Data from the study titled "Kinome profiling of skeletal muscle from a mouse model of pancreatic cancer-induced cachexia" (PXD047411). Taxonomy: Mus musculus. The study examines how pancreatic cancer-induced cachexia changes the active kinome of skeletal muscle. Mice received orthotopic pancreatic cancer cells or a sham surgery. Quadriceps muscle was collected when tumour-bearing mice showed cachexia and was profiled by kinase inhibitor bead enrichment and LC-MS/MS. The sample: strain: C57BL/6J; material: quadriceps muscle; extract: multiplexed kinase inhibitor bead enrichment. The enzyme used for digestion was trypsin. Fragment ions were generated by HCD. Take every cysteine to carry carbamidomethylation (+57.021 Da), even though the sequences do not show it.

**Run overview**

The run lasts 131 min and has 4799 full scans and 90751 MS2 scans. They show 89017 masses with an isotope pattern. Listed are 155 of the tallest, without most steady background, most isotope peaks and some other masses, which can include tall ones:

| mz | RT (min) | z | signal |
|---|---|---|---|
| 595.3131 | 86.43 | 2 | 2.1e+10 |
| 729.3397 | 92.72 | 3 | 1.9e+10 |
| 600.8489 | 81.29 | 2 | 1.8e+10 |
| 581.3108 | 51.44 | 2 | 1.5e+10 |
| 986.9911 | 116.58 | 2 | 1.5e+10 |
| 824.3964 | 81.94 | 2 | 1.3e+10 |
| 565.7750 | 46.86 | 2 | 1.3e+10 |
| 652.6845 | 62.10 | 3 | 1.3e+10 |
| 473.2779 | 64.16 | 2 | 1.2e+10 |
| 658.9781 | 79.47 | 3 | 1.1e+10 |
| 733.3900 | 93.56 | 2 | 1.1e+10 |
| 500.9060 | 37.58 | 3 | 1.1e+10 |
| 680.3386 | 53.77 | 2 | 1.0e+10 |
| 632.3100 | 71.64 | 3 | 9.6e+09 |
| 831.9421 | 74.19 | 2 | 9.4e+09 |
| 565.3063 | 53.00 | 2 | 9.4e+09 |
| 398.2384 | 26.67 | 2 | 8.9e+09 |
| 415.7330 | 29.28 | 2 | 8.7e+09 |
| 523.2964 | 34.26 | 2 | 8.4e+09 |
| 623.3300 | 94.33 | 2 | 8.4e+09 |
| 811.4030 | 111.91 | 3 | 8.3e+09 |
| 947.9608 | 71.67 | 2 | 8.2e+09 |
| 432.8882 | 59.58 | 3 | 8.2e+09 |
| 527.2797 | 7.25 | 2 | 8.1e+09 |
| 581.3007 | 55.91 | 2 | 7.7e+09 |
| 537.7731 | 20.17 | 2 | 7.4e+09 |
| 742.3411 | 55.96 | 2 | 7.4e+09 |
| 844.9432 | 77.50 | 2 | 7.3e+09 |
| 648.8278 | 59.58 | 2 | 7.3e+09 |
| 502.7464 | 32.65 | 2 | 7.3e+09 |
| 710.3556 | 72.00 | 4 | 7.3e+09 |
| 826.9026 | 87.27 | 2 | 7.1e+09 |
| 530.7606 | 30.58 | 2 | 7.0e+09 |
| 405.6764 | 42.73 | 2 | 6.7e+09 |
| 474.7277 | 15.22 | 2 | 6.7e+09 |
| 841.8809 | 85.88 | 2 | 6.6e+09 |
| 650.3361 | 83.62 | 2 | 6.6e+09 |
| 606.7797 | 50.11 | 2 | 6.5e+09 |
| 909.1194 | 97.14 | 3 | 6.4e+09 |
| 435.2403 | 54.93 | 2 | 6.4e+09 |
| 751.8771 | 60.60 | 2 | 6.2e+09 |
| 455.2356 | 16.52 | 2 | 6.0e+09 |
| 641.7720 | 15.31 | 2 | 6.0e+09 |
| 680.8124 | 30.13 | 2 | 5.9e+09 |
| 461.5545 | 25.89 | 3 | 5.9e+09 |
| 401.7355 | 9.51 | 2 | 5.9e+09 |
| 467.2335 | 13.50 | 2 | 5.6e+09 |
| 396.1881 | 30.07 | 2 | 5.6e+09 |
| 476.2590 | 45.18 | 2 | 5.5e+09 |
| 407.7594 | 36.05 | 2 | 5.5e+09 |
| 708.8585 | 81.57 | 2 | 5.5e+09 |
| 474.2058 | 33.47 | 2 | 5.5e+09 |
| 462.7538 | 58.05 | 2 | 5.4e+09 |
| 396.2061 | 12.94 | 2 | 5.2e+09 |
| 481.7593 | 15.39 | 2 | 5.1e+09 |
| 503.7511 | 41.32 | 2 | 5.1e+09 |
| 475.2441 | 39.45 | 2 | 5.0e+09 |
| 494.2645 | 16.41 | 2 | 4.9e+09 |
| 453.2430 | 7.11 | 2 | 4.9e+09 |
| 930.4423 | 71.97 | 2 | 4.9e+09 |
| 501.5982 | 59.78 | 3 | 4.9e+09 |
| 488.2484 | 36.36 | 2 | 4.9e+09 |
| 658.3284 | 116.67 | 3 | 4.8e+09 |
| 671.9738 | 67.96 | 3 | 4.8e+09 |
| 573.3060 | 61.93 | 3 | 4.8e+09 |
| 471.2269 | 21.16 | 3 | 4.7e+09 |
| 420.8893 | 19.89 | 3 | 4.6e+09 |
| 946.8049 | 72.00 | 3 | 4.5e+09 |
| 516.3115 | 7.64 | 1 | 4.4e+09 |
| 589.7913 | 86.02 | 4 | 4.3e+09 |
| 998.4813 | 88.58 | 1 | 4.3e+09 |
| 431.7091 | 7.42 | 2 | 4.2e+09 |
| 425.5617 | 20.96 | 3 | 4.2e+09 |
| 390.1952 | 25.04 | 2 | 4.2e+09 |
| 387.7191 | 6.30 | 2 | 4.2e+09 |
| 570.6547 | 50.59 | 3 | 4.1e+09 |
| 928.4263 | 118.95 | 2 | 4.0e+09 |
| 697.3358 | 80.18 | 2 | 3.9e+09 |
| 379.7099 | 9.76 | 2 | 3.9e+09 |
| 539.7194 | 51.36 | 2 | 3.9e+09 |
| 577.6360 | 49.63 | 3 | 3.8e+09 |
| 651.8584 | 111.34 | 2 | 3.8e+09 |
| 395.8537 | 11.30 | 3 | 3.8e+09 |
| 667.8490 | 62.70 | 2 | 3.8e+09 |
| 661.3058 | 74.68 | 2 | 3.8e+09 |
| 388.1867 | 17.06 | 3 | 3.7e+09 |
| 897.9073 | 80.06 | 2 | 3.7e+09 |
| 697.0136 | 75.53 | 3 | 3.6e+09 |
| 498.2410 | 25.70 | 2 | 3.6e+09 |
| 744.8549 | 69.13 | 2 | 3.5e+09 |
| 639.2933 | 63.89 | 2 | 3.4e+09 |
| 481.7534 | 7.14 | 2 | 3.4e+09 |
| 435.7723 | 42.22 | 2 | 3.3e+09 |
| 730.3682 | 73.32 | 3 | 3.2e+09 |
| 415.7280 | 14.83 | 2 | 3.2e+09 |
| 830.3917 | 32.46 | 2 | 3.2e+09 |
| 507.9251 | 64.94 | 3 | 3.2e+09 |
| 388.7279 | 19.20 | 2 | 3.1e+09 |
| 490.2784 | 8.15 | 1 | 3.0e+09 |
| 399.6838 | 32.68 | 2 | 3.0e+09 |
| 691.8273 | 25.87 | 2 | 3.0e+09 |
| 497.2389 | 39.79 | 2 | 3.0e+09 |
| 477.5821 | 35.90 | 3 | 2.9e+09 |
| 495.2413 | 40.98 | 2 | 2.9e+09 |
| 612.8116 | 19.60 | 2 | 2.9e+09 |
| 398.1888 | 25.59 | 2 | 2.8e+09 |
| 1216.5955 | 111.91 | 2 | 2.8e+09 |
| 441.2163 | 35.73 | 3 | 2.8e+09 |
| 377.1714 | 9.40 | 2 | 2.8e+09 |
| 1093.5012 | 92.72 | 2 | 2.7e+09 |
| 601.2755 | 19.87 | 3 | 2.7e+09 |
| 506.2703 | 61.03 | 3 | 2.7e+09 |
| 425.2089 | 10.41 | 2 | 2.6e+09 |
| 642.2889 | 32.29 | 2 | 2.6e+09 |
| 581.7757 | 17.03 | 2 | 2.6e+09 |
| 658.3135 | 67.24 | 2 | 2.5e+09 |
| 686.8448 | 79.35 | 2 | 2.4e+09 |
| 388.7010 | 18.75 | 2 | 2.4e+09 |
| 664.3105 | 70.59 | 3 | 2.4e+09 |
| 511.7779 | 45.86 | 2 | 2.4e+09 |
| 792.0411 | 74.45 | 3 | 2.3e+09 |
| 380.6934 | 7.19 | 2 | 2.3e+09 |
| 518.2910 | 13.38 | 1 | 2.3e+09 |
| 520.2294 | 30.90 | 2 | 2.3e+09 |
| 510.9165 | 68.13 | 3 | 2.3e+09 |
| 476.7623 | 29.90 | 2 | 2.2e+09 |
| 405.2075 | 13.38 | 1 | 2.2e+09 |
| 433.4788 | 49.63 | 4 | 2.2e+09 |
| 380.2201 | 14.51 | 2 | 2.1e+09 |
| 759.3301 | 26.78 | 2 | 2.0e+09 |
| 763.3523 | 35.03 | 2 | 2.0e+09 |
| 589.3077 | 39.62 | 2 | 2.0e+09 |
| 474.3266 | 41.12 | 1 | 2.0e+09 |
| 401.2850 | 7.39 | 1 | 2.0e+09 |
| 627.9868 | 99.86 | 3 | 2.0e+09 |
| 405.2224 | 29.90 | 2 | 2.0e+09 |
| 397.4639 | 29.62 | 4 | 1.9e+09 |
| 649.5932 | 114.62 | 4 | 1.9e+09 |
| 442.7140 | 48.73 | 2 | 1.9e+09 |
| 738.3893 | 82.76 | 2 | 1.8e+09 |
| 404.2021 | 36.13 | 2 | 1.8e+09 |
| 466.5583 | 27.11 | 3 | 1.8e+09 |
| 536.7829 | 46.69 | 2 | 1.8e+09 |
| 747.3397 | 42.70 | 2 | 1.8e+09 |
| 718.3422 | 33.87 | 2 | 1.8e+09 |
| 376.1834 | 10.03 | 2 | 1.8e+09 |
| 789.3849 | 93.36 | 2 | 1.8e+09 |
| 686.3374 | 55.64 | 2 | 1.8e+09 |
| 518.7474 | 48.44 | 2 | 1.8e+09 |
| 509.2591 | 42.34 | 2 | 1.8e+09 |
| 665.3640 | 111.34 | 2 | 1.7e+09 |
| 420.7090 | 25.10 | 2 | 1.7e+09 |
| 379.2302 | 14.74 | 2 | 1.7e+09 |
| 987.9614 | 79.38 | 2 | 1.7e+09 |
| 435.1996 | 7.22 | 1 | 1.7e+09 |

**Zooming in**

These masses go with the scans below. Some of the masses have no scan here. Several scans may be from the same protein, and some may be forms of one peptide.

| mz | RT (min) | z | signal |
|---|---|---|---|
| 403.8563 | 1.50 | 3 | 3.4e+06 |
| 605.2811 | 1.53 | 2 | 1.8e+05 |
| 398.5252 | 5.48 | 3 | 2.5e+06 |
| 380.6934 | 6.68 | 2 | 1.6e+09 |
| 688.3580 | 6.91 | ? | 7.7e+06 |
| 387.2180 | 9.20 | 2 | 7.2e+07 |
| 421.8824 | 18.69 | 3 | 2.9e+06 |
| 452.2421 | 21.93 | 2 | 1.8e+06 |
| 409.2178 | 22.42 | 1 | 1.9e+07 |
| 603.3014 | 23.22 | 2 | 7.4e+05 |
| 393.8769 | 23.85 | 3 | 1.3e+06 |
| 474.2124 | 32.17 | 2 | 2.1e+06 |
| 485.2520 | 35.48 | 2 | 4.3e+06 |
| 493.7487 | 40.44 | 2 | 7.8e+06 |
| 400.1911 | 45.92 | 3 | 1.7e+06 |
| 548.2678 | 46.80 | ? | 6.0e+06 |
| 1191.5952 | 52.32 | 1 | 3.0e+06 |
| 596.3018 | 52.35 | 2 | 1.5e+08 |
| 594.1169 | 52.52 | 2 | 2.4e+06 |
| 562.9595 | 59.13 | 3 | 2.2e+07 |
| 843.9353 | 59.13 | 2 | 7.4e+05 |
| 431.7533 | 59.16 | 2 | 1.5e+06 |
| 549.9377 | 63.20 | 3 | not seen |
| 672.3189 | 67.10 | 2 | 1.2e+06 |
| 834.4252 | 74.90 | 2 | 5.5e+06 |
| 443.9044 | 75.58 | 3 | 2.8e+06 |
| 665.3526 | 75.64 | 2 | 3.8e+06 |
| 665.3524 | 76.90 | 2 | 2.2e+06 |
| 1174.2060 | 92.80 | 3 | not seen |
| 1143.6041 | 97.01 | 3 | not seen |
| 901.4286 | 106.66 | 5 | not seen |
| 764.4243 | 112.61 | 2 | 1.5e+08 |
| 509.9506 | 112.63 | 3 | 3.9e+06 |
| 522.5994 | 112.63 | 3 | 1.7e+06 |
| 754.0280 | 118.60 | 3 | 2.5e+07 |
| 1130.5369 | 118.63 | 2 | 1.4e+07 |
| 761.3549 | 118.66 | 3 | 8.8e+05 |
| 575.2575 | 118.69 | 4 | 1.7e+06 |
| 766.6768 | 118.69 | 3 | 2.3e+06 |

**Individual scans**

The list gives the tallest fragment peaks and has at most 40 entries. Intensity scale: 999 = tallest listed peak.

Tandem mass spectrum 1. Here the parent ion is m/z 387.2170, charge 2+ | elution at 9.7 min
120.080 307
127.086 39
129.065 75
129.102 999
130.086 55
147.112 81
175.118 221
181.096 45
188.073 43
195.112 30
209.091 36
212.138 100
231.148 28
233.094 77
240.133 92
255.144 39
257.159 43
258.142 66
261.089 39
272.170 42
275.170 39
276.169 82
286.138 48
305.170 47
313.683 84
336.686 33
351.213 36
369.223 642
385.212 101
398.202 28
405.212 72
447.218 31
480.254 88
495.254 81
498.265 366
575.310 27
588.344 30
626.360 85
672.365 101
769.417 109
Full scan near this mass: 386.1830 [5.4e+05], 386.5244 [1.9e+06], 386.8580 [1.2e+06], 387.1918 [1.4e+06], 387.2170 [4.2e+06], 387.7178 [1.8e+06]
What each peak is: [(175.12, "y1"), (276.17, "y2"), (626.36, "y6"), (313.68, "y6++"), (498.27, "b5"), (305.17, "y6-NH3++"), (480.25, "b5-H2O"), (120.08, "immonium F")]
Proposed peptide: FPGPVTR
Estimated confidence: uncertain

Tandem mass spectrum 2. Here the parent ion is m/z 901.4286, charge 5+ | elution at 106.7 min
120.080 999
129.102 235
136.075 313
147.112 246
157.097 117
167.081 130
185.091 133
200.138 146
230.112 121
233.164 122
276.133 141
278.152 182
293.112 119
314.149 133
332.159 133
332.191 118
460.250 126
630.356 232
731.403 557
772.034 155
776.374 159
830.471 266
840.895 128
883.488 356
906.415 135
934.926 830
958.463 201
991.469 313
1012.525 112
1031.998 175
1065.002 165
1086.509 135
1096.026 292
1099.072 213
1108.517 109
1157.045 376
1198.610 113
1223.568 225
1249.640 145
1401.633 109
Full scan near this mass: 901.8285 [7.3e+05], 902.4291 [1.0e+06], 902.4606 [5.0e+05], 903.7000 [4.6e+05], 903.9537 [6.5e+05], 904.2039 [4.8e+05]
What each peak is: no ion series assigned
Proposed peptide: none found

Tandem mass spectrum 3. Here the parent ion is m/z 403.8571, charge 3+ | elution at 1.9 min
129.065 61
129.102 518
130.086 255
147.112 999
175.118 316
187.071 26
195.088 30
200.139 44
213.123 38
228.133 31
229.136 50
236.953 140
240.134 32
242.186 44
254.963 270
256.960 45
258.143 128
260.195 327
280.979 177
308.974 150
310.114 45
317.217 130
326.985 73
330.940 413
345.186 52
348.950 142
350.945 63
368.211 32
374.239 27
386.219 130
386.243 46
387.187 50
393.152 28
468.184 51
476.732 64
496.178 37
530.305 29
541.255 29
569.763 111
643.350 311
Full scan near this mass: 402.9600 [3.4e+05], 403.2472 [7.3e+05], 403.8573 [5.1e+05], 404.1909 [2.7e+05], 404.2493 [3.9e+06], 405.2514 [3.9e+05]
What each peak is: [(147.11, "y1"), (240.13, "y4++"), (476.73, "y8++"), (541.26, "y9++"), (129.10, "y1-H2O"), (130.09, "y1-NH3")]
Proposed peptide: QEDCVVM(ox)KGK
Estimated confidence: probable
From: Macrophage mannose receptor 1 (Mrc1, Q61830)

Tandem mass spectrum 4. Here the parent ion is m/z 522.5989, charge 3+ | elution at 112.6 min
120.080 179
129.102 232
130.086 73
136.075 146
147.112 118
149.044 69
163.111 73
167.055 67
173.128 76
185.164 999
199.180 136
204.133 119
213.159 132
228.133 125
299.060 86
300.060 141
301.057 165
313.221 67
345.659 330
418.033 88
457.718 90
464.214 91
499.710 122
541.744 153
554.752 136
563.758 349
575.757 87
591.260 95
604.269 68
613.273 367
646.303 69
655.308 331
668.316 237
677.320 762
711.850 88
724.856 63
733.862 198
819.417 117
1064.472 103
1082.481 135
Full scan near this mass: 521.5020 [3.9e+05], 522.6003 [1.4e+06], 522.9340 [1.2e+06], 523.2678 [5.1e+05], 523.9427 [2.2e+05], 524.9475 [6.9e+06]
What each peak is: [(147.11, "y1"), (204.13, "y2"), (464.21, "y4"), (563.76, "y10++"), (677.32, "y13++"), (733.86, "y14++"), (213.16, "b2"), (129.10, "y1-H2O"), (130.09, "y1-NH3"), (554.75, "y10-H2O++"), (668.32, "y13-H2O++"), (724.86, "y14-H2O++"), (185.16, "a2"), (228.13, "int. IGG")]
Proposed peptide: VIGGLPDVVTIMEGK and a calcium ion in place of two protons (+37.947 Da), position not fixed by the fragments
Estimated confidence: uncertain
From: Myomesin 2 (Myom2, Q14BI5), if the peptide is right

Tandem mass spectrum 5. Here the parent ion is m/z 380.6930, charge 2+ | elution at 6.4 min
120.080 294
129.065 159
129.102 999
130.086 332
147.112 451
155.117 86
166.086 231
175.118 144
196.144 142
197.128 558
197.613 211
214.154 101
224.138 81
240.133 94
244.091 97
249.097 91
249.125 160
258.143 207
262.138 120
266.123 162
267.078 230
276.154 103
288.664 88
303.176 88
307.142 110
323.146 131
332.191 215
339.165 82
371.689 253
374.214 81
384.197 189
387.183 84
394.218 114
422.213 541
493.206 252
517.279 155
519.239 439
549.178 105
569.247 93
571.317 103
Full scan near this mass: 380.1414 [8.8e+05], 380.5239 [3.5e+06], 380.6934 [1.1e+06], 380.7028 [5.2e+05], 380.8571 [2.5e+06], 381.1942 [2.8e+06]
What each peak is: [(519.24, "y5"), (571.32, "b5"), (387.18, "y4-NH3"), (224.14, "b2-H2O"), (339.17, "b3-H2O"), (214.15, "a2"), (371.69, "parent-H2O++")]
Proposed peptide: QLDTLGN
Estimated confidence: uncertain

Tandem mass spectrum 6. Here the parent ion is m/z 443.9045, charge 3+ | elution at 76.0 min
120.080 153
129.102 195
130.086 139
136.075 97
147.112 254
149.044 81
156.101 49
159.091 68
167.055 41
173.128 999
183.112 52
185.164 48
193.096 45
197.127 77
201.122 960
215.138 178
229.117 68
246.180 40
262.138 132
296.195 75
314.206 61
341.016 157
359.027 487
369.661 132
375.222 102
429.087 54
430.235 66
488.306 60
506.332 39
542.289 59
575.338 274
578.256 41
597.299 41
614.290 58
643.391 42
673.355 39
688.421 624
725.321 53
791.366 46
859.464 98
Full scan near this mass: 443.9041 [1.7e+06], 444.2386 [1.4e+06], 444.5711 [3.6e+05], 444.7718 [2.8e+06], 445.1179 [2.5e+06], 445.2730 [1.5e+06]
What each peak is: [(147.11, "y1"), (246.18, "y2"), (506.33, "y4"), (643.39, "y5"), (859.46, "y7"), (430.24, "y7++"), (229.12, "b2"), (129.10, "y1-H2O"), (130.09, "y1-NH3"), (542.29, "y9-H2O++"), (201.12, "a2"), (120.08, "immonium F")]
Proposed peptide: DIELSEHFLVK
Estimated confidence: secure
From: Myomesin 2 (Myom2, Q14BI5)

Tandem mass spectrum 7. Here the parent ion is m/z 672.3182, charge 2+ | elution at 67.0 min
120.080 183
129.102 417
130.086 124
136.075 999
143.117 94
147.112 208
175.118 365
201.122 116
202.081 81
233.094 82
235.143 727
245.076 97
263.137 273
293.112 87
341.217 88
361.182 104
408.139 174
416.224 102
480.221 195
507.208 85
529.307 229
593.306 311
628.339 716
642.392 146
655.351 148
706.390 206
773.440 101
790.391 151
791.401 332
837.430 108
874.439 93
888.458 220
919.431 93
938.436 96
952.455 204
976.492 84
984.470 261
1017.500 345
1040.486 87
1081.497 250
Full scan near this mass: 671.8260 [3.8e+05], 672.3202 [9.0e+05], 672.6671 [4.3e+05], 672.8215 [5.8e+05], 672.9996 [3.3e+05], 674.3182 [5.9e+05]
What each peak is: [(175.12, "y1"), (480.22, "y4"), (593.31, "y5"), (706.39, "y6"), (837.43, "y7"), (952.46, "y8"), (1081.50, "y9"), (263.14, "b2"), (507.21, "b4"), (416.22, "y4-CH4SO"), (529.31, "y5-CH4SO"), (642.39, "y6-CH4SO"), (888.46, "y8-CH4SO"), (1017.50, "y9-CH4SO"), (235.14, "a2"), (245.08, "int. ED"), (293.11, "int. YE"), (408.14, "int. YED"), (136.08, "immonium Y")]
Proposed peptide: VYEDMILAM(ox)SR
Estimated confidence: secure
From: Myomesin 2 (Myom2, Q14BI5)

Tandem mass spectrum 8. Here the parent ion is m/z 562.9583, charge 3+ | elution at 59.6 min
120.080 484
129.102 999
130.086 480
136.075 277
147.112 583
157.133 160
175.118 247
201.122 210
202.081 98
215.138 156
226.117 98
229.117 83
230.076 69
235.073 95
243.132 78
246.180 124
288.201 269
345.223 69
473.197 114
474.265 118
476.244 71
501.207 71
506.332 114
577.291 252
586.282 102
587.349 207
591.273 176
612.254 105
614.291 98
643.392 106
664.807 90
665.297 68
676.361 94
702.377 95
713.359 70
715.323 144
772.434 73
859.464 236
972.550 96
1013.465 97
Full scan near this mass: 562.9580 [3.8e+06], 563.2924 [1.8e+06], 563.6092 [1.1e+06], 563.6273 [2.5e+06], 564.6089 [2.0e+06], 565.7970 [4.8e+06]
Relative to scan 6, this peptide measures about 357.16 Da heavier. Recurring here: scan 6's y1, y2, y4, y5 and y7. Shifted by that mass: scan 6's b2 to 586.28 (b5 here).
What each peak is: [(147.11, "y1"), (246.18, "y2"), (506.33, "y4"), (643.39, "y5"), (772.43, "y6"), (859.46, "y7"), (972.55, "y8"), (230.08, "b2"), (473.20, "b4"), (586.28, "b5"), (715.32, "b6"), (591.27, "b10++"), (664.81, "b11++"), (129.10, "y1-H2O"), (130.09, "y1-NH3"), (202.08, "a2"), (201.12, "int. LS"), (215.14, "int. IE-CO"), (229.12, "int. DI"), (243.13, "int. IE"), (501.21, "int. SEHF"), (120.08, "immonium F")]
Proposed peptide: NDKDIELSEHFLVK
Estimated confidence: secure
From: Myomesin 2 (Myom2, Q14BI5)

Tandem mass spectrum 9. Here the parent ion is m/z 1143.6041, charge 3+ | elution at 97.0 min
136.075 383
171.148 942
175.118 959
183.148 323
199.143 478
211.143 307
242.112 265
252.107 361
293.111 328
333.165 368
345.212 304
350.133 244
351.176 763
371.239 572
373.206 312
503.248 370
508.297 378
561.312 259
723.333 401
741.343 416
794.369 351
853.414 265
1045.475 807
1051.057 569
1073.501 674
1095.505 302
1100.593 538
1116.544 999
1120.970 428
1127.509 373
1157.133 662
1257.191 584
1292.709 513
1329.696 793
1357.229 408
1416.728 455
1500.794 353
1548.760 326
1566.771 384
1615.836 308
What each peak is: [(175.12, "y1"), (371.24, "y3"), (508.30, "y4"), (1329.70, "y12"), (1416.73, "y13"), (1051.06, "y19++"), (1100.59, "y20++"), (1157.13, "y21++"), (1257.19, "y23++"), (1292.71, "y24++"), (1357.23, "y25++"), (1615.84, "y31++"), (199.14, "b2"), (1116.54, "b12"), (171.15, "a2")]
Proposed peptide: VVSGSGTQEASILVTIQQTLSPSHSQSVVHPVR
Estimated confidence: probable
From: Basement membrane-specific heparan sulfate proteoglycan core protein (Hspg2, E9PZ16)

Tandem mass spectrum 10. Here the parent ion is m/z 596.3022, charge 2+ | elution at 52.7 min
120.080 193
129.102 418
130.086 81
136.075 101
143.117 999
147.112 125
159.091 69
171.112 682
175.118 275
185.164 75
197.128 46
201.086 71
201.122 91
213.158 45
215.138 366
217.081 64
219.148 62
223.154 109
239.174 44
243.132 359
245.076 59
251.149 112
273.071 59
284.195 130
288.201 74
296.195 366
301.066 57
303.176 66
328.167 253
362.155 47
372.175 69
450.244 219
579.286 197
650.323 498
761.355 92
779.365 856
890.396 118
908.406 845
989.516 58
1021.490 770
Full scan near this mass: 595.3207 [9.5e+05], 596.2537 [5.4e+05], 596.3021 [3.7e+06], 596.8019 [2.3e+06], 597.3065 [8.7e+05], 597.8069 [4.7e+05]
What each peak is: [(175.12, "y1"), (303.18, "y2"), (450.24, "y3"), (579.29, "y4"), (650.32, "y5"), (779.37, "y6"), (908.41, "y7"), (1021.49, "y8"), (171.11, "b2"), (284.20, "b3"), (761.36, "y6-H2O"), (890.40, "y7-H2O"), (143.12, "a2"), (185.16, "int. VL-CO"), (201.09, "int. EA"), (213.16, "int. VL"), (215.14, "int. LE-CO"), (243.13, "int. LE"), (372.18, "int. LEE"), (120.08, "immonium F")]
Proposed peptide: AVLEEAEFQR
Estimated confidence: secure
From: Myomesin 2 (Myom2, Q14BI5)

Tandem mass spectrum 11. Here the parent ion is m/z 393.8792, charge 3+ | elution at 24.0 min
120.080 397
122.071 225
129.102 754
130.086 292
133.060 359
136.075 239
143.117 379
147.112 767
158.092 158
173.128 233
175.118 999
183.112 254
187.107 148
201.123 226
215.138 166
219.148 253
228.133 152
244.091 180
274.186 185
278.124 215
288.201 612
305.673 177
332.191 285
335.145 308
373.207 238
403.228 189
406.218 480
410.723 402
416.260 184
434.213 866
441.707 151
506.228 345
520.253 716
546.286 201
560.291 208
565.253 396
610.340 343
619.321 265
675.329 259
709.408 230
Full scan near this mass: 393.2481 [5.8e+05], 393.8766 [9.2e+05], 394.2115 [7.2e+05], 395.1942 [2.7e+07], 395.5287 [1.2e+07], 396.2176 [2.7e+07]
What each peak is: [(175.12, "y1"), (416.26, "y3"), (610.34, "y5"), (305.67, "y5++"), (709.41, "y6"), (244.09, "b2"), (158.09, "y1-NH3"), (410.72, "y7-NH3++")]
Proposed peptide: DQVQVGHLQR
Estimated confidence: secure
From: Xin actin-binding repeat-containing protein 1 (Xirp1, O70373)

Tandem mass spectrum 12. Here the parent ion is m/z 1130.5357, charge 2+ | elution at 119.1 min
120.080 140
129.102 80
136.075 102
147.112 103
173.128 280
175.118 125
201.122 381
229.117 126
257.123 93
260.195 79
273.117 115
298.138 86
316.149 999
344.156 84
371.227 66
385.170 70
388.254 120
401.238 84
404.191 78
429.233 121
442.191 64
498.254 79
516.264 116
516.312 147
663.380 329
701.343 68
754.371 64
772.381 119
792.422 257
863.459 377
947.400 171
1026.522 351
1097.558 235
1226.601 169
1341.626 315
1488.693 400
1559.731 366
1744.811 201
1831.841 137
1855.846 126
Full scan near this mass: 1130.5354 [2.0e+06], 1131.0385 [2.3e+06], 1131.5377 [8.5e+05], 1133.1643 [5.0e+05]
What each peak is: [(147.11, "y1"), (260.20, "y2"), (388.25, "y3"), (516.31, "y4"), (663.38, "y5"), (792.42, "y6"), (863.46, "y7"), (1026.52, "y8"), (1097.56, "y9"), (1226.60, "y10"), (1341.63, "y11"), (1488.69, "y12"), (1559.73, "y13"), (1744.81, "y15"), (1831.84, "y16"), (201.12, "b2"), (316.15, "b3"), (429.23, "b4"), (516.26, "b5"), (701.34, "b7"), (772.38, "b8"), (129.10, "y1-H2O"), (371.23, "y3-NH3"), (298.14, "b3-H2O"), (498.25, "b5-H2O"), (754.37, "b8-H2O"), (173.13, "a2"), (401.24, "a4"), (229.12, "int. LD"), (257.12, "int. QQ"), (273.12, "int. SGQ"), (344.16, "int. SGQA"), (404.19, "int. FQQ"), (120.08, "immonium F"), (136.08, "immonium Y")]
Proposed peptide: SLDLSGQAFDEAYAEFQQLK
Estimated confidence: secure
From: Myomesin 2 (Myom2, Q14BI5)

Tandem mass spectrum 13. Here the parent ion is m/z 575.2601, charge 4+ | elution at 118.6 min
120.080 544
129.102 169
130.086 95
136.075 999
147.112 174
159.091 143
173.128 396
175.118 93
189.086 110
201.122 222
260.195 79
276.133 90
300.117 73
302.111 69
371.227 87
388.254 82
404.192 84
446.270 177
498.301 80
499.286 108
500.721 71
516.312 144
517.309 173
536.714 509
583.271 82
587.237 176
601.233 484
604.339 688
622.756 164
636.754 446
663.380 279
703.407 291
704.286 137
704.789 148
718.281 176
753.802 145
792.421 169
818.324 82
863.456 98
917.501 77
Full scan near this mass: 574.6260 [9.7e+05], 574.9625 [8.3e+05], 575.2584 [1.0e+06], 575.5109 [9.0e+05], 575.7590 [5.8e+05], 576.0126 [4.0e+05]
What each peak is: [(147.11, "y1"), (260.20, "y2"), (388.25, "y3"), (516.31, "y4"), (663.38, "y5"), (792.42, "y6"), (863.46, "y7"), (201.12, "b2"), (129.10, "y1-H2O"), (130.09, "y1-NH3"), (371.23, "y3-NH3"), (498.30, "y4-H2O"), (499.29, "y4-NH3"), (173.13, "a2"), (276.13, "int. FQ"), (404.19, "int. FQQ"), (120.08, "immonium F"), (136.08, "immonium Y")]
Proposed peptide: SLDLSGQAFDEAYAEFQQLK plus a calcium ion in place of two protons (+37.947 Da), site not determined
Estimated confidence: uncertain
From: Myomesin 2 (Myom2, Q14BI5), if the peptide is right

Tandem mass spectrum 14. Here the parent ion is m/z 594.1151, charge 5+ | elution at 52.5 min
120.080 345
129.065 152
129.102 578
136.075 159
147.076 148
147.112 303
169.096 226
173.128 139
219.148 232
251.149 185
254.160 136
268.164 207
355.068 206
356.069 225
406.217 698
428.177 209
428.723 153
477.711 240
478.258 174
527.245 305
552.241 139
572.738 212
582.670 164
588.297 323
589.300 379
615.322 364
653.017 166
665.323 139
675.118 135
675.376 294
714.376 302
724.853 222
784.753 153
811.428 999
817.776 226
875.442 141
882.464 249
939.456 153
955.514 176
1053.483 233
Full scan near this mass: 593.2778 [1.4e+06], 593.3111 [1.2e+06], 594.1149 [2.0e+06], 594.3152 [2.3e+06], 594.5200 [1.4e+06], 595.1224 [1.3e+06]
What each peak is: no ion series assigned
Proposed peptide: unidentified

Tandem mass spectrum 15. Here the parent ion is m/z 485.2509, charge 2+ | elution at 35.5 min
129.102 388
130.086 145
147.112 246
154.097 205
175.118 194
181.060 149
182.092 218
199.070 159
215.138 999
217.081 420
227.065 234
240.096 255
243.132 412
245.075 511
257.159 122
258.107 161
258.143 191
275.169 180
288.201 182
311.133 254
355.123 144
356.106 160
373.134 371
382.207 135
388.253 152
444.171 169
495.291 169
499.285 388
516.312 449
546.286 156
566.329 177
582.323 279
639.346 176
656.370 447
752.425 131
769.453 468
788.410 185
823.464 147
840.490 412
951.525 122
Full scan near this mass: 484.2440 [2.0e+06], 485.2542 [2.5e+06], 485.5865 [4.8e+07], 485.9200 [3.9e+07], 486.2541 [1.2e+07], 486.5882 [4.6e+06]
What each peak is: [(175.12, "y1"), (288.20, "y2"), (546.29, "y4"), (311.13, "b2")]
Proposed peptide: FYLEEIR
Estimated confidence: probable
From: POTE ankyrin domain family member 1 (Potefam1, A0A8V5KX55)

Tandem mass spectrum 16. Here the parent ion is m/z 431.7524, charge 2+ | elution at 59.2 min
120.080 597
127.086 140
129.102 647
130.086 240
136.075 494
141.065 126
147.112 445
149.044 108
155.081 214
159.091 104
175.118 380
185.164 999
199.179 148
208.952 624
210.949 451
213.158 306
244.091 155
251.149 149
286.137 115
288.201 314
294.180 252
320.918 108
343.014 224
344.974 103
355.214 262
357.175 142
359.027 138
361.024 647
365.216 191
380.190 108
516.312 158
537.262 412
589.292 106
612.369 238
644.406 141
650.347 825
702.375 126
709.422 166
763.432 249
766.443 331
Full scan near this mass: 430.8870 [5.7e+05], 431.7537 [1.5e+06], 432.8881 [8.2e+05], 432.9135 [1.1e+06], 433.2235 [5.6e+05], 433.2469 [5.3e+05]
What each peak is: [(147.11, "y1"), (294.18, "y2"), (365.22, "y3"), (537.26, "y5"), (650.35, "y6"), (763.43, "y7"), (213.16, "b2"), (129.10, "y1-H2O"), (130.09, "y1-NH3"), (185.16, "a2"), (244.09, "int. GDA"), (286.14, "int. IGD"), (357.18, "int. IGDA"), (120.08, "immonium F")]
Proposed peptide: VLIGDAFK
Estimated confidence: secure
From: Myomesin 2 (Myom2, Q14BI5)

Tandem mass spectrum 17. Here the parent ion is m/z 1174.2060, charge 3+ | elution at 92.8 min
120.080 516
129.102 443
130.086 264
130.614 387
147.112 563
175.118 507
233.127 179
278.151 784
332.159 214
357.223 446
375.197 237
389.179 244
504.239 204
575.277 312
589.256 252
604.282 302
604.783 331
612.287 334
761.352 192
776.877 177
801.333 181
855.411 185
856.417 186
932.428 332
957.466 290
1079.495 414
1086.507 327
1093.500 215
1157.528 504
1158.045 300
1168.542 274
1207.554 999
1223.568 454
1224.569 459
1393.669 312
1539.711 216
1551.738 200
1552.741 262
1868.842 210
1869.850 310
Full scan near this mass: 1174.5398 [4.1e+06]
What each peak is: [(147.11, "y1"), (1079.50, "y10"), (1207.55, "y12"), (604.28, "y12++"), (604.78, "b10++"), (129.10, "y1-H2O"), (130.09, "y1-NH3"), (1168.54, "parent-NH3+++"), (120.08, "immonium F")]
Proposed peptide: FDDELDIS(-h2o)KYVLGTCPNNIHGAGEEGDKSETK
Estimated confidence: outside chance
Not ruled out: FD(-h2o)DELDISKYVLGTCPNNIHGAGEEGDKSETK, outside chance; FDD(-h2o)ELDISKYVLGTCPNNIHGAGEEGDKSETK, outside chance; FDDELD(-h2o)ISKYVLGTCPNNIHGAGEEGDKSETK, outside chance
These differ only in where the modification sits.
From: POTE ankyrin domain family member 1 (Potefam1, A0A8V5KX55), if the peptide is right

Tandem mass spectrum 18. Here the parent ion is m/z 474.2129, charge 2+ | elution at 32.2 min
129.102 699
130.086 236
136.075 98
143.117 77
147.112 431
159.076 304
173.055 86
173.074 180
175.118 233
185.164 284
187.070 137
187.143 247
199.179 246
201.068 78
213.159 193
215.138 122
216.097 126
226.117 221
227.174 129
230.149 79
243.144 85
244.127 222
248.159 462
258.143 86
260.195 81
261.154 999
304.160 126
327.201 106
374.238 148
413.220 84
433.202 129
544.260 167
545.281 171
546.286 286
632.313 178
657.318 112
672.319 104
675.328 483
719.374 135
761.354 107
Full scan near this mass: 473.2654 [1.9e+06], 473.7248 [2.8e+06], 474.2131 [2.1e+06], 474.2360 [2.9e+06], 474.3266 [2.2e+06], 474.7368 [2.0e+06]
What each peak is: [(175.12, "y1"), (545.28, "y4"), (632.31, "y5"), (761.35, "y6"), (187.07, "b2"), (159.08, "a2")]
Proposed peptide: DAESPSWR
Estimated confidence: favoured
From: Unconventional myosin-Ic (Myo1c, Q9WTI7), if the peptide is right

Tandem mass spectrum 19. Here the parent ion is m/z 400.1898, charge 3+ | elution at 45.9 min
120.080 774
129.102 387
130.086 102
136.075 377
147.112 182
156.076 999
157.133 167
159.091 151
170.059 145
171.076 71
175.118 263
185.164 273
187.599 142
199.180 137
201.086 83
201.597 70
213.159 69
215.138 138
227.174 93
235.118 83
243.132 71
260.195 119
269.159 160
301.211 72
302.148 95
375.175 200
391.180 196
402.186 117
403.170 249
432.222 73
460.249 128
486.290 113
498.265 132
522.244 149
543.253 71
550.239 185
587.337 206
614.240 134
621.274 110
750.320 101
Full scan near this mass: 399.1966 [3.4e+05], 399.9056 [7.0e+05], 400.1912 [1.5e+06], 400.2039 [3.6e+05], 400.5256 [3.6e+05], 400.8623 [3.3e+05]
What each peak is: [(156.08, "y1"), (269.16, "y2"), (432.22, "y3"), (522.24, "b9++"), (543.25, "y4-H2O"), (402.19, "b4-H2O"), (403.17, "b4-NH3"), (201.60, "b4-H2O++"), (550.24, "b5-NH3"), (621.27, "b6-NH3"), (750.32, "b7-NH3"), (375.18, "b7-H2O++"), (201.09, "int. AE"), (235.12, "int. PH"), (120.08, "immonium F"), (136.08, "immonium Y")]
Proposed peptide: QGPHFAEYLH
Estimated confidence: uncertain
From: Myomesin 2 (Myom2, Q14BI5), if the peptide is right

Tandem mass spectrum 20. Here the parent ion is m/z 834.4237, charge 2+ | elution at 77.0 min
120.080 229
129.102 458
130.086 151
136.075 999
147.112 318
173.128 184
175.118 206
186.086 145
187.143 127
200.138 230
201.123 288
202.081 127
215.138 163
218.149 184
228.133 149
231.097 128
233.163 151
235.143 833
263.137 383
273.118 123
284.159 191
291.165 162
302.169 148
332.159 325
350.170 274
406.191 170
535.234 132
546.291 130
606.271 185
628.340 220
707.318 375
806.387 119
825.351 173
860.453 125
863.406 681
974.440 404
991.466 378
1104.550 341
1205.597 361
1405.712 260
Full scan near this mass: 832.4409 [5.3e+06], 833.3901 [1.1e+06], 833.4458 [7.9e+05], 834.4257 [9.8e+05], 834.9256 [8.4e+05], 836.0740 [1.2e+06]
What each peak is: [(147.11, "y1"), (291.17, "y3"), (406.19, "y4"), (535.23, "y5"), (606.27, "y6"), (707.32, "y7"), (806.39, "y8"), (863.41, "y9"), (991.47, "y10"), (1104.55, "y11"), (1205.60, "y12"), (1405.71, "y14"), (263.14, "b2"), (350.17, "b3"), (129.10, "y1-H2O"), (130.09, "y1-NH3"), (974.44, "y10-NH3"), (332.16, "b3-H2O"), (546.29, "b5-H2O"), (235.14, "a2"), (173.13, "int. SL-CO"), (186.09, "int. QG"), (187.14, "int. LT-CO"), (201.12, "int. SL"), (215.14, "int. LT"), (284.16, "int. SLT-H2O"), (302.17, "int. SLT"), (136.08, "immonium Y")]
Proposed peptide: YVSLTIQGVTAEDSGK
Estimated confidence: secure
From: Myomesin 2 (Myom2, Q14BI5)

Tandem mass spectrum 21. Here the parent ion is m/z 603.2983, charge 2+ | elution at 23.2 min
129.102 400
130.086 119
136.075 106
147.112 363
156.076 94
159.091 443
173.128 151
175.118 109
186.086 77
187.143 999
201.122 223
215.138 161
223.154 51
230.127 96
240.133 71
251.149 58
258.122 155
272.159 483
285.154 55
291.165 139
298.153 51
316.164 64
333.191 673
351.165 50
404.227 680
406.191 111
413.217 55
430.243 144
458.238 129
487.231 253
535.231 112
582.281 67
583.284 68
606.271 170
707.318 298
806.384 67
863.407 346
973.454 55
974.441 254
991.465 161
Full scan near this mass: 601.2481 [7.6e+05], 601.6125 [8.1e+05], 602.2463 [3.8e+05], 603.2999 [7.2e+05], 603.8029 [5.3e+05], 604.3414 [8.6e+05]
Against scan 20, this peptide measures about 462.25 Da lighter. Shared peaks include that scan's y3, y4, y5, y6, y7, y8, y9 and y10.
What each peak is: [(147.11, "y1"), (291.17, "y3"), (406.19, "y4"), (535.23, "y5"), (606.27, "y6"), (707.32, "y7"), (806.38, "y8"), (863.41, "y9"), (991.47, "y10"), (215.14, "b2"), (129.10, "y1-H2O"), (130.09, "y1-NH3"), (973.45, "y10-H2O"), (974.44, "y10-NH3"), (487.23, "y10-H2O++"), (187.14, "a2"), (173.13, "int. VT-CO"), (186.09, "int. QG"), (201.12, "int. VT"), (272.16, "int. VTA"), (285.15, "int. QGV")]
Proposed peptide: TIQGVTAEDSGK
Estimated confidence: secure
From: Myomesin 2 (Myom2, Q14BI5)

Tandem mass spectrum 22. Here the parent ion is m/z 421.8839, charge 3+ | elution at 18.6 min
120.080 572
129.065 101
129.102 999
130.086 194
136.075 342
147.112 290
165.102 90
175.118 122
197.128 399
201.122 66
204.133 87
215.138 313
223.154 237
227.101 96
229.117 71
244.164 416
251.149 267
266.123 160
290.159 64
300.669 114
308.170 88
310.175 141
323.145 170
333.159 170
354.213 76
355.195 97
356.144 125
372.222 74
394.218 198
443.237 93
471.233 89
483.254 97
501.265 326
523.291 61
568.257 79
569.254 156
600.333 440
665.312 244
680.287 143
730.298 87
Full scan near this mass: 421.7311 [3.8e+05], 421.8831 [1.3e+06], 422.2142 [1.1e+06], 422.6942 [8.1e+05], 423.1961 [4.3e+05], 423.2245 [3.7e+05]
What each peak is: [(147.11, "y1"), (310.18, "y2"), (568.26, "y4"), (665.31, "y5"), (333.16, "y5++"), (251.15, "b2"), (308.17, "b3"), (471.23, "b4"), (129.10, "y1-H2O"), (130.09, "y1-NH3"), (290.16, "b3-H2O"), (223.15, "a2"), (443.24, "a4"), (355.20, "int. KPE"), (356.14, "int. PEE"), (136.08, "immonium Y")]
Proposed peptide: HLGYKPEEYK
Estimated confidence: secure
From: Unconventional myosin-Ic (Myo1c, Q9WTI7)

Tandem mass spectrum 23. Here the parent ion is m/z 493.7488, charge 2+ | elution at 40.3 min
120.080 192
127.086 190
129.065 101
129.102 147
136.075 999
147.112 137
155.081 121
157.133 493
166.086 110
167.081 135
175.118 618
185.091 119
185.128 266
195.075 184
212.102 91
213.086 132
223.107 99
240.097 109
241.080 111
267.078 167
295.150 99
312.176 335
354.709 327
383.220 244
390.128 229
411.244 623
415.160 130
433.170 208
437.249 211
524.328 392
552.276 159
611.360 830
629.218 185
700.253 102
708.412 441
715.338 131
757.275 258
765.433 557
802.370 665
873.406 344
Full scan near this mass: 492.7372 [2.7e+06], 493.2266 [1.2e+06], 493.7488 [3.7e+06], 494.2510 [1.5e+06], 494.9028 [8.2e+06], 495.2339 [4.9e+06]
What each peak is: [(175.12, "y1"), (312.18, "y2"), (715.34, "y5"), (802.37, "y6"), (873.41, "y7"), (185.13, "b2"), (295.15, "y2-NH3"), (157.13, "a2")]
Proposed peptide: LASCSRHR
Estimated confidence: probable
From: DNA endonuclease RBBP8 (Rbbp8, Q80YR6)

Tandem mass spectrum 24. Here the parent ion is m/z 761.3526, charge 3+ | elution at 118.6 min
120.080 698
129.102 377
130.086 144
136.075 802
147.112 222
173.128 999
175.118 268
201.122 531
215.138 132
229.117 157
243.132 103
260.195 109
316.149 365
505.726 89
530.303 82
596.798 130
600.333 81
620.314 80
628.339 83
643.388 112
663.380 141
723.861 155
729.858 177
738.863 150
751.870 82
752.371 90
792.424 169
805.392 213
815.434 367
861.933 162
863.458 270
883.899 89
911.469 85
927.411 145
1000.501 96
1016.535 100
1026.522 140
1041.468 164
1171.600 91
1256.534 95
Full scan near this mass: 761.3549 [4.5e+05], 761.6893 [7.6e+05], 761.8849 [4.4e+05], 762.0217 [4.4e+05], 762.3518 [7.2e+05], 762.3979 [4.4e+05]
Compared with scan 12, this peptide measures about 21.98 Da heavier. Recurring here: that scan's b2, b3, y1, y2, y5, y6, y7 and y8.
What each peak is: [(147.11, "y1"), (260.20, "y2"), (663.38, "y5"), (792.42, "y6"), (863.46, "y7"), (1026.52, "y8"), (883.90, "y15++"), (927.41, "y16++"), (1041.47, "y18++"), (201.12, "b2"), (316.15, "b3"), (1256.53, "b12"), (129.10, "y1-H2O"), (130.09, "y1-NH3"), (173.13, "a2"), (229.12, "int. LD"), (120.08, "immonium F"), (136.08, "immonium Y")]
Proposed peptide: SLDLSGQAFDEAYAEFQQLK + a sodium ion in place of a proton (+21.982 Da) (site open)
Estimated confidence: probable
From: Myomesin 2 (Myom2, Q14BI5)

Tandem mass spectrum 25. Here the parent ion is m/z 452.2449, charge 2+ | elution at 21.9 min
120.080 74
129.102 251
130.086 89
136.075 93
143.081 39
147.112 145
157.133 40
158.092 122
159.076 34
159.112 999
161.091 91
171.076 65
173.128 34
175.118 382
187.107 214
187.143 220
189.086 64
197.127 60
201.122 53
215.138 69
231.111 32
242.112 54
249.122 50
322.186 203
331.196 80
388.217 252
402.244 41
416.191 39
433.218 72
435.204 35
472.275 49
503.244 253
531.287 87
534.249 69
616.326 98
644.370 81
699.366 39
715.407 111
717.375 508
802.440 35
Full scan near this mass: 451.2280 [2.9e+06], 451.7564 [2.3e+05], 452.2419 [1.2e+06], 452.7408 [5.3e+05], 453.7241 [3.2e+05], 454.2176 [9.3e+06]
What each peak is: [(175.12, "y1"), (402.24, "y3"), (531.29, "y4"), (644.37, "y5"), (715.41, "y6"), (802.44, "y7"), (189.09, "b2"), (158.09, "y1-NH3"), (171.08, "b2-H2O"), (242.11, "b3-H2O"), (161.09, "a2")]
Proposed peptide: TSALEVQR
Estimated confidence: secure
From: Myosin light chain kinase family, member 4 (Mylk4, A0A5F8MPR5)

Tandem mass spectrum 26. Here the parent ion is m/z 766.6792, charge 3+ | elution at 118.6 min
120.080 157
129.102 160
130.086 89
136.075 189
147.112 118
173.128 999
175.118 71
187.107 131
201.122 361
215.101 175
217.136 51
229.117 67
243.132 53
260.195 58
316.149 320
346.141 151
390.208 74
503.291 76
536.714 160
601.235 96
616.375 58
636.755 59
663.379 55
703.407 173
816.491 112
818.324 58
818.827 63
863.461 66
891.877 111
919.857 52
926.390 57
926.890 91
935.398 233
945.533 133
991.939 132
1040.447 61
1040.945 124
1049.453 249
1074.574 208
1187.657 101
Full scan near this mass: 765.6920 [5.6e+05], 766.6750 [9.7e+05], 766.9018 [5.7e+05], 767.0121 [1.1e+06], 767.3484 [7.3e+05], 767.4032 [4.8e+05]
What each peak is: [(147.11, "y1"), (260.20, "y2"), (663.38, "y5"), (863.46, "y7"), (891.88, "y15++"), (935.40, "y16++"), (991.94, "y17++"), (1049.45, "y18++"), (201.12, "b2"), (316.15, "b3"), (129.10, "y1-H2O"), (130.09, "y1-NH3"), (926.39, "y16-H2O++"), (926.89, "y16-NH3++"), (1040.45, "y18-H2O++"), (1040.95, "y18-NH3++"), (173.13, "a2"), (229.12, "int. LD"), (120.08, "immonium F"), (136.08, "immonium Y")]
Proposed peptide: SLDLSGQAFDEAYAEFQQLK, carrying a potassium ion in place of a proton (+37.956 Da) at an undetermined site
Estimated confidence: uncertain
From: Myomesin 2 (Myom2, Q14BI5), if the peptide is right

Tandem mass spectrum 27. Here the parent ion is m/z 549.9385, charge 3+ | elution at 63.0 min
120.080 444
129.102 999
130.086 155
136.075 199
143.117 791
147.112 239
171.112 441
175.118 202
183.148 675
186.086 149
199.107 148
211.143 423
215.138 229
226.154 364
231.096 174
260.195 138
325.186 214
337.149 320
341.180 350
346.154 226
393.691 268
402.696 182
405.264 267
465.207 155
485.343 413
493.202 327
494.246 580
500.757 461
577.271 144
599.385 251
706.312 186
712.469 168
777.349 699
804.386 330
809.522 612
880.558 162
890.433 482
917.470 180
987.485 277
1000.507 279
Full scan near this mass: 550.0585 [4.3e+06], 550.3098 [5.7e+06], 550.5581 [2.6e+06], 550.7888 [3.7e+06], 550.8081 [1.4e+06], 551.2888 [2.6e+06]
What each peak is: [(147.11, "y1"), (260.20, "y2"), (337.15, "y5++"), (1000.51, "y8"), (500.76, "y8++"), (215.14, "b2"), (129.10, "y1-H2O"), (130.09, "y1-NH3"), (341.18, "b4-H2O")]
Proposed peptide: LTGSASMAKKM(ox)DIIK with a calcium ion in place of two protons (+37.947 Da); the site is not settled
Estimated confidence: uncertain
From: DNA ligase 1 (Lig1, P37913), if the peptide is right

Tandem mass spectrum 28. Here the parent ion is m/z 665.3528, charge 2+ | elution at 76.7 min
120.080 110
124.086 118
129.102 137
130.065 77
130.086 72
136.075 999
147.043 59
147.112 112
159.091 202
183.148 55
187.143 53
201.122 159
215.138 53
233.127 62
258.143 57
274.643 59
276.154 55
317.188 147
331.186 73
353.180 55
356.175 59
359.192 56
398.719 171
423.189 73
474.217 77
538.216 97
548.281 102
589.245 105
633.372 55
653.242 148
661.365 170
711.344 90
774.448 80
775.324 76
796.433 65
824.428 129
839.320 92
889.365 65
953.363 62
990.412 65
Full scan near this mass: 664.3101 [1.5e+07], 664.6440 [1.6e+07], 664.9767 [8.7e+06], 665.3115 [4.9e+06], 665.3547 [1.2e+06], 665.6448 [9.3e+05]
What each peak is: [(147.11, "y1"), (129.10, "y1-H2O"), (130.09, "y1-NH3"), (201.12, "a2"), (120.08, "immonium F")]
Proposed peptide: DIELSEHFLVK
Estimated confidence: uncertain
From: Myomesin 2 (Myom2, Q14BI5), if the peptide is right

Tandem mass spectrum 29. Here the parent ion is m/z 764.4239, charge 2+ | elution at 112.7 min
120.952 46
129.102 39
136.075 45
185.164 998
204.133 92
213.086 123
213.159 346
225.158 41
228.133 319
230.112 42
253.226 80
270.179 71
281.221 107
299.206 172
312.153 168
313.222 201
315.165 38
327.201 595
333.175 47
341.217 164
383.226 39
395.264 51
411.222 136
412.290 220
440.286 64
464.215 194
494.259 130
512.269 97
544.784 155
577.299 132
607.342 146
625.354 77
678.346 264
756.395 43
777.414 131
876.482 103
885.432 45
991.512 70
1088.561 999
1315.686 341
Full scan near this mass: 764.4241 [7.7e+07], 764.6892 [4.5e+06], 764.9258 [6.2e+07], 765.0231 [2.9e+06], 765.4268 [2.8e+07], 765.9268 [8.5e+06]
What each peak is: [(204.13, "y2"), (333.18, "y3"), (464.22, "y4"), (577.30, "y5"), (678.35, "y6"), (777.41, "y7"), (876.48, "y8"), (991.51, "y9"), (1088.56, "y10"), (544.78, "y10++"), (1315.69, "y13"), (213.16, "b2"), (270.18, "b3"), (327.20, "b4"), (440.29, "b5"), (129.10, "y1-H2O"), (315.17, "y3-H2O"), (185.16, "a2"), (299.21, "a4"), (412.29, "a5"), (213.09, "int. PD"), (228.13, "int. IGG"), (312.15, "int. PDV"), (341.22, "int. IGGL"), (411.22, "int. PDVV"), (512.27, "int. PDVVT"), (625.35, "int. PDVVTI")]
Proposed peptide: VIGGLPDVVTIMEGK
Estimated confidence: secure
From: Myomesin 2 (Myom2, Q14BI5)

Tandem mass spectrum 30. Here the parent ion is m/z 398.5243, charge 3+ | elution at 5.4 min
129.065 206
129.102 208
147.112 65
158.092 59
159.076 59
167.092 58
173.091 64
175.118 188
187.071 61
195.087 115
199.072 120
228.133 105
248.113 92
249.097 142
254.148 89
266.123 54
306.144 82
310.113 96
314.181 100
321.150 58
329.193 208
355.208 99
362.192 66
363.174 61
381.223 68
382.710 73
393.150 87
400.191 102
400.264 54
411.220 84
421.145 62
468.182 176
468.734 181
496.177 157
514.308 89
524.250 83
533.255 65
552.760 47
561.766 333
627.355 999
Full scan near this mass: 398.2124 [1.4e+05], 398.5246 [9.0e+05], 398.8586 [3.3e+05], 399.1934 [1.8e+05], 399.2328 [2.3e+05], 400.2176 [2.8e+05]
Compared with scan 3, this peptide measures about 16.00 Da lighter. Recurring here: that scan's y1. Shifted by that mass, divided by the ion's charge: scan 3's y8++ to 468.73, y9++ to 533.26.
What each peak is: [(147.11, "y1"), (411.22, "y7++"), (468.73, "y8++"), (533.26, "y9++"), (129.10, "y1-H2O"), (524.25, "y9-H2O++")]
Proposed peptide: QEDCVVMKGK
Estimated confidence: favoured
From: Macrophage mannose receptor 1 (Mrc1, Q61830), if the peptide is right

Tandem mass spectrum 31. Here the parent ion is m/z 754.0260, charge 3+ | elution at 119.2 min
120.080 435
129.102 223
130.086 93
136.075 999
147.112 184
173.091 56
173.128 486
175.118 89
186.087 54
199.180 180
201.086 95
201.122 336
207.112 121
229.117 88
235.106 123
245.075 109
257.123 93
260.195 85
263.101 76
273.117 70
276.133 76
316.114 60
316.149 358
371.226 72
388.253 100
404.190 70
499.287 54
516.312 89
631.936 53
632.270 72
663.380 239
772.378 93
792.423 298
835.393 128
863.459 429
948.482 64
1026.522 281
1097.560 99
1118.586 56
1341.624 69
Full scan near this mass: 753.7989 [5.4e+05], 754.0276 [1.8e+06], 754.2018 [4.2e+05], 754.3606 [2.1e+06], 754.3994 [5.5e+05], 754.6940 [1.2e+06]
The same neutral mass as scan 12, at another charge and at about the same time. The peaks in common include scan 12's y3, y4, y5, y6, y7, y8, y9 and y11.
What each peak is: [(147.11, "y1"), (260.20, "y2"), (388.25, "y3"), (516.31, "y4"), (663.38, "y5"), (792.42, "y6"), (863.46, "y7"), (1026.52, "y8"), (1097.56, "y9"), (1341.62, "y11"), (201.12, "b2"), (316.15, "b3"), (772.38, "b8"), (129.10, "y1-H2O"), (130.09, "y1-NH3"), (371.23, "y3-NH3"), (499.29, "y4-NH3"), (835.39, "y14-H2O++"), (173.13, "a2"), (173.09, "int. EA-CO"), (186.09, "int. GQ"), (201.09, "int. EA"), (207.11, "int. AY-CO"), (229.12, "int. LD"), (235.11, "int. AY"), (245.08, "int. DE"), (257.12, "int. QQ"), (263.10, "int. FD"), (273.12, "int. SGQ"), (276.13, "int. FQ"), (316.11, "int. DEA"), (404.19, "int. FQQ"), (120.08, "immonium F"), (136.08, "immonium Y")]
Proposed peptide: SLDLSGQAFDEAYAEFQQLK
Estimated confidence: secure
From: Myomesin 2 (Myom2, Q14BI5)

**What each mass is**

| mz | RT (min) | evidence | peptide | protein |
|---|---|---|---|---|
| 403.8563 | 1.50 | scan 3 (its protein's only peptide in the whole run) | QEDCVVM(ox)KGK | Mrc1 (rests on one peptide) |
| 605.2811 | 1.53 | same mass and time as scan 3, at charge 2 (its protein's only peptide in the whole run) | QEDCVVM(ox)KGK | Mrc1 (rests on one peptide) |
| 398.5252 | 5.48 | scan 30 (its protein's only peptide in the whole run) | QEDCVVMKGK (uncertain) | Mrc1, if the peptide is right (rests on one peptide) |
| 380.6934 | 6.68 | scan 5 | QLDTLGN (only a guess) | - |
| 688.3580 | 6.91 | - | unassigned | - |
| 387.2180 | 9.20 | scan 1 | FPGPVTR (uncertain) | - |
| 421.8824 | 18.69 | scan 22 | HLGYKPEEYK | Myo1c |
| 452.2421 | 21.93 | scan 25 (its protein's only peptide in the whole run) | TSALEVQR | Mylk4 (rests on one peptide) |
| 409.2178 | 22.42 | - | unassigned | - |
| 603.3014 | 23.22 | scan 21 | TIQGVTAEDSGK | Myom2 |
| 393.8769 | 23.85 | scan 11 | DQVQVGHLQR | Xirp1 |
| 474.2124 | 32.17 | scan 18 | DAESPSWR (uncertain) | Myo1c, if the peptide is right |
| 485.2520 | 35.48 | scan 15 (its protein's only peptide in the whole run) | FYLEEIR | Potefam1 (rests on one peptide) |
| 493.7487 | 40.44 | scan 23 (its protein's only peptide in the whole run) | LASCSRHR | Rbbp8 (rests on one peptide) |
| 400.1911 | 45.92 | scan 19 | QGPHFAEYLH (uncertain) | Myom2, if the peptide is right |
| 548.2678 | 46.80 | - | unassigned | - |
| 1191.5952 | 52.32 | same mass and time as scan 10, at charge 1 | AVLEEAEFQR | Myom2 |
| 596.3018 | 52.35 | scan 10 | AVLEEAEFQR | Myom2 |
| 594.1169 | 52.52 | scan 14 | unassigned | - |
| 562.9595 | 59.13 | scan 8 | NDKDIELSEHFLVK | Myom2 |
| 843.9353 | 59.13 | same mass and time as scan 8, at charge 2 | NDKDIELSEHFLVK | Myom2 |
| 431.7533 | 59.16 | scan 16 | VLIGDAFK | Myom2 |
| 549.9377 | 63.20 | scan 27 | LTGSASMAKKM(ox)DIIK + a calcium ion in place of two protons (+37.947 Da) (site open) (only a guess) | Lig1, if the peptide is right |
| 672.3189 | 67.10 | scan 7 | VYEDMILAM(ox)SR | Myom2 |
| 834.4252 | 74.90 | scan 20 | YVSLTIQGVTAEDSGK | Myom2 |
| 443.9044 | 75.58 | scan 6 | DIELSEHFLVK | Myom2 |
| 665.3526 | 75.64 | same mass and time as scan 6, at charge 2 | DIELSEHFLVK | Myom2 |
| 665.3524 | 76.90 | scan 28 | DIELSEHFLVK (uncertain) | Myom2, if the peptide is right |
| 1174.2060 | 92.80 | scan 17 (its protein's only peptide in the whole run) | FDDELDIS(-h2o)KYVLGTCPNNIHGAGEEGDKSETK (only a guess) | Potefam1, if the peptide is right (rests on one peptide) |
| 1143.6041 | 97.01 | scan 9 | VVSGSGTQEASILVTIQQTLSPSHSQSVVHPVR | Hspg2 |
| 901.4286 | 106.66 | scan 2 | unassigned | - |
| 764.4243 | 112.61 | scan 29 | VIGGLPDVVTIMEGK | Myom2 |
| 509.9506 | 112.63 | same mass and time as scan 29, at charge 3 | VIGGLPDVVTIMEGK | Myom2 |
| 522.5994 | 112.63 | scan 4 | VIGGLPDVVTIMEGK + a calcium ion in place of two protons (+37.947 Da) (site open) (only a guess) | Myom2, if the peptide is right |
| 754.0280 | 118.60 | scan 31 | SLDLSGQAFDEAYAEFQQLK | Myom2 |
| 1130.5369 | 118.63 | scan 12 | SLDLSGQAFDEAYAEFQQLK | Myom2 |
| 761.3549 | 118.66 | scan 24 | SLDLSGQAFDEAYAEFQQLK, carrying a sodium ion in place of a proton (+21.982 Da) at an undetermined site | Myom2 |
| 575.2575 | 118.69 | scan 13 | SLDLSGQAFDEAYAEFQQLK with a calcium ion in place of two protons (+37.947 Da) (unlocalised) (only a guess) | Myom2, if the peptide is right |
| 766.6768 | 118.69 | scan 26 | SLDLSGQAFDEAYAEFQQLK, carrying a potassium ion in place of a proton (+37.956 Da) at an undetermined site (only a guess) | Myom2, if the peptide is right |

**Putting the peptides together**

- Scans 6, 7, 8, 10, 12, 16, 20, 21, 24, 29 and 31: 9 peptides of Myomesin 2 (Myom2, Q14BI5). These scans cover residues 1104-1121, 1219-1229, 1315-1334, 1346-1360, 1381-1394 and 1400-1415 of its 1463 residues. Scans 4, 13, 19, 26 and 28 may belong here too.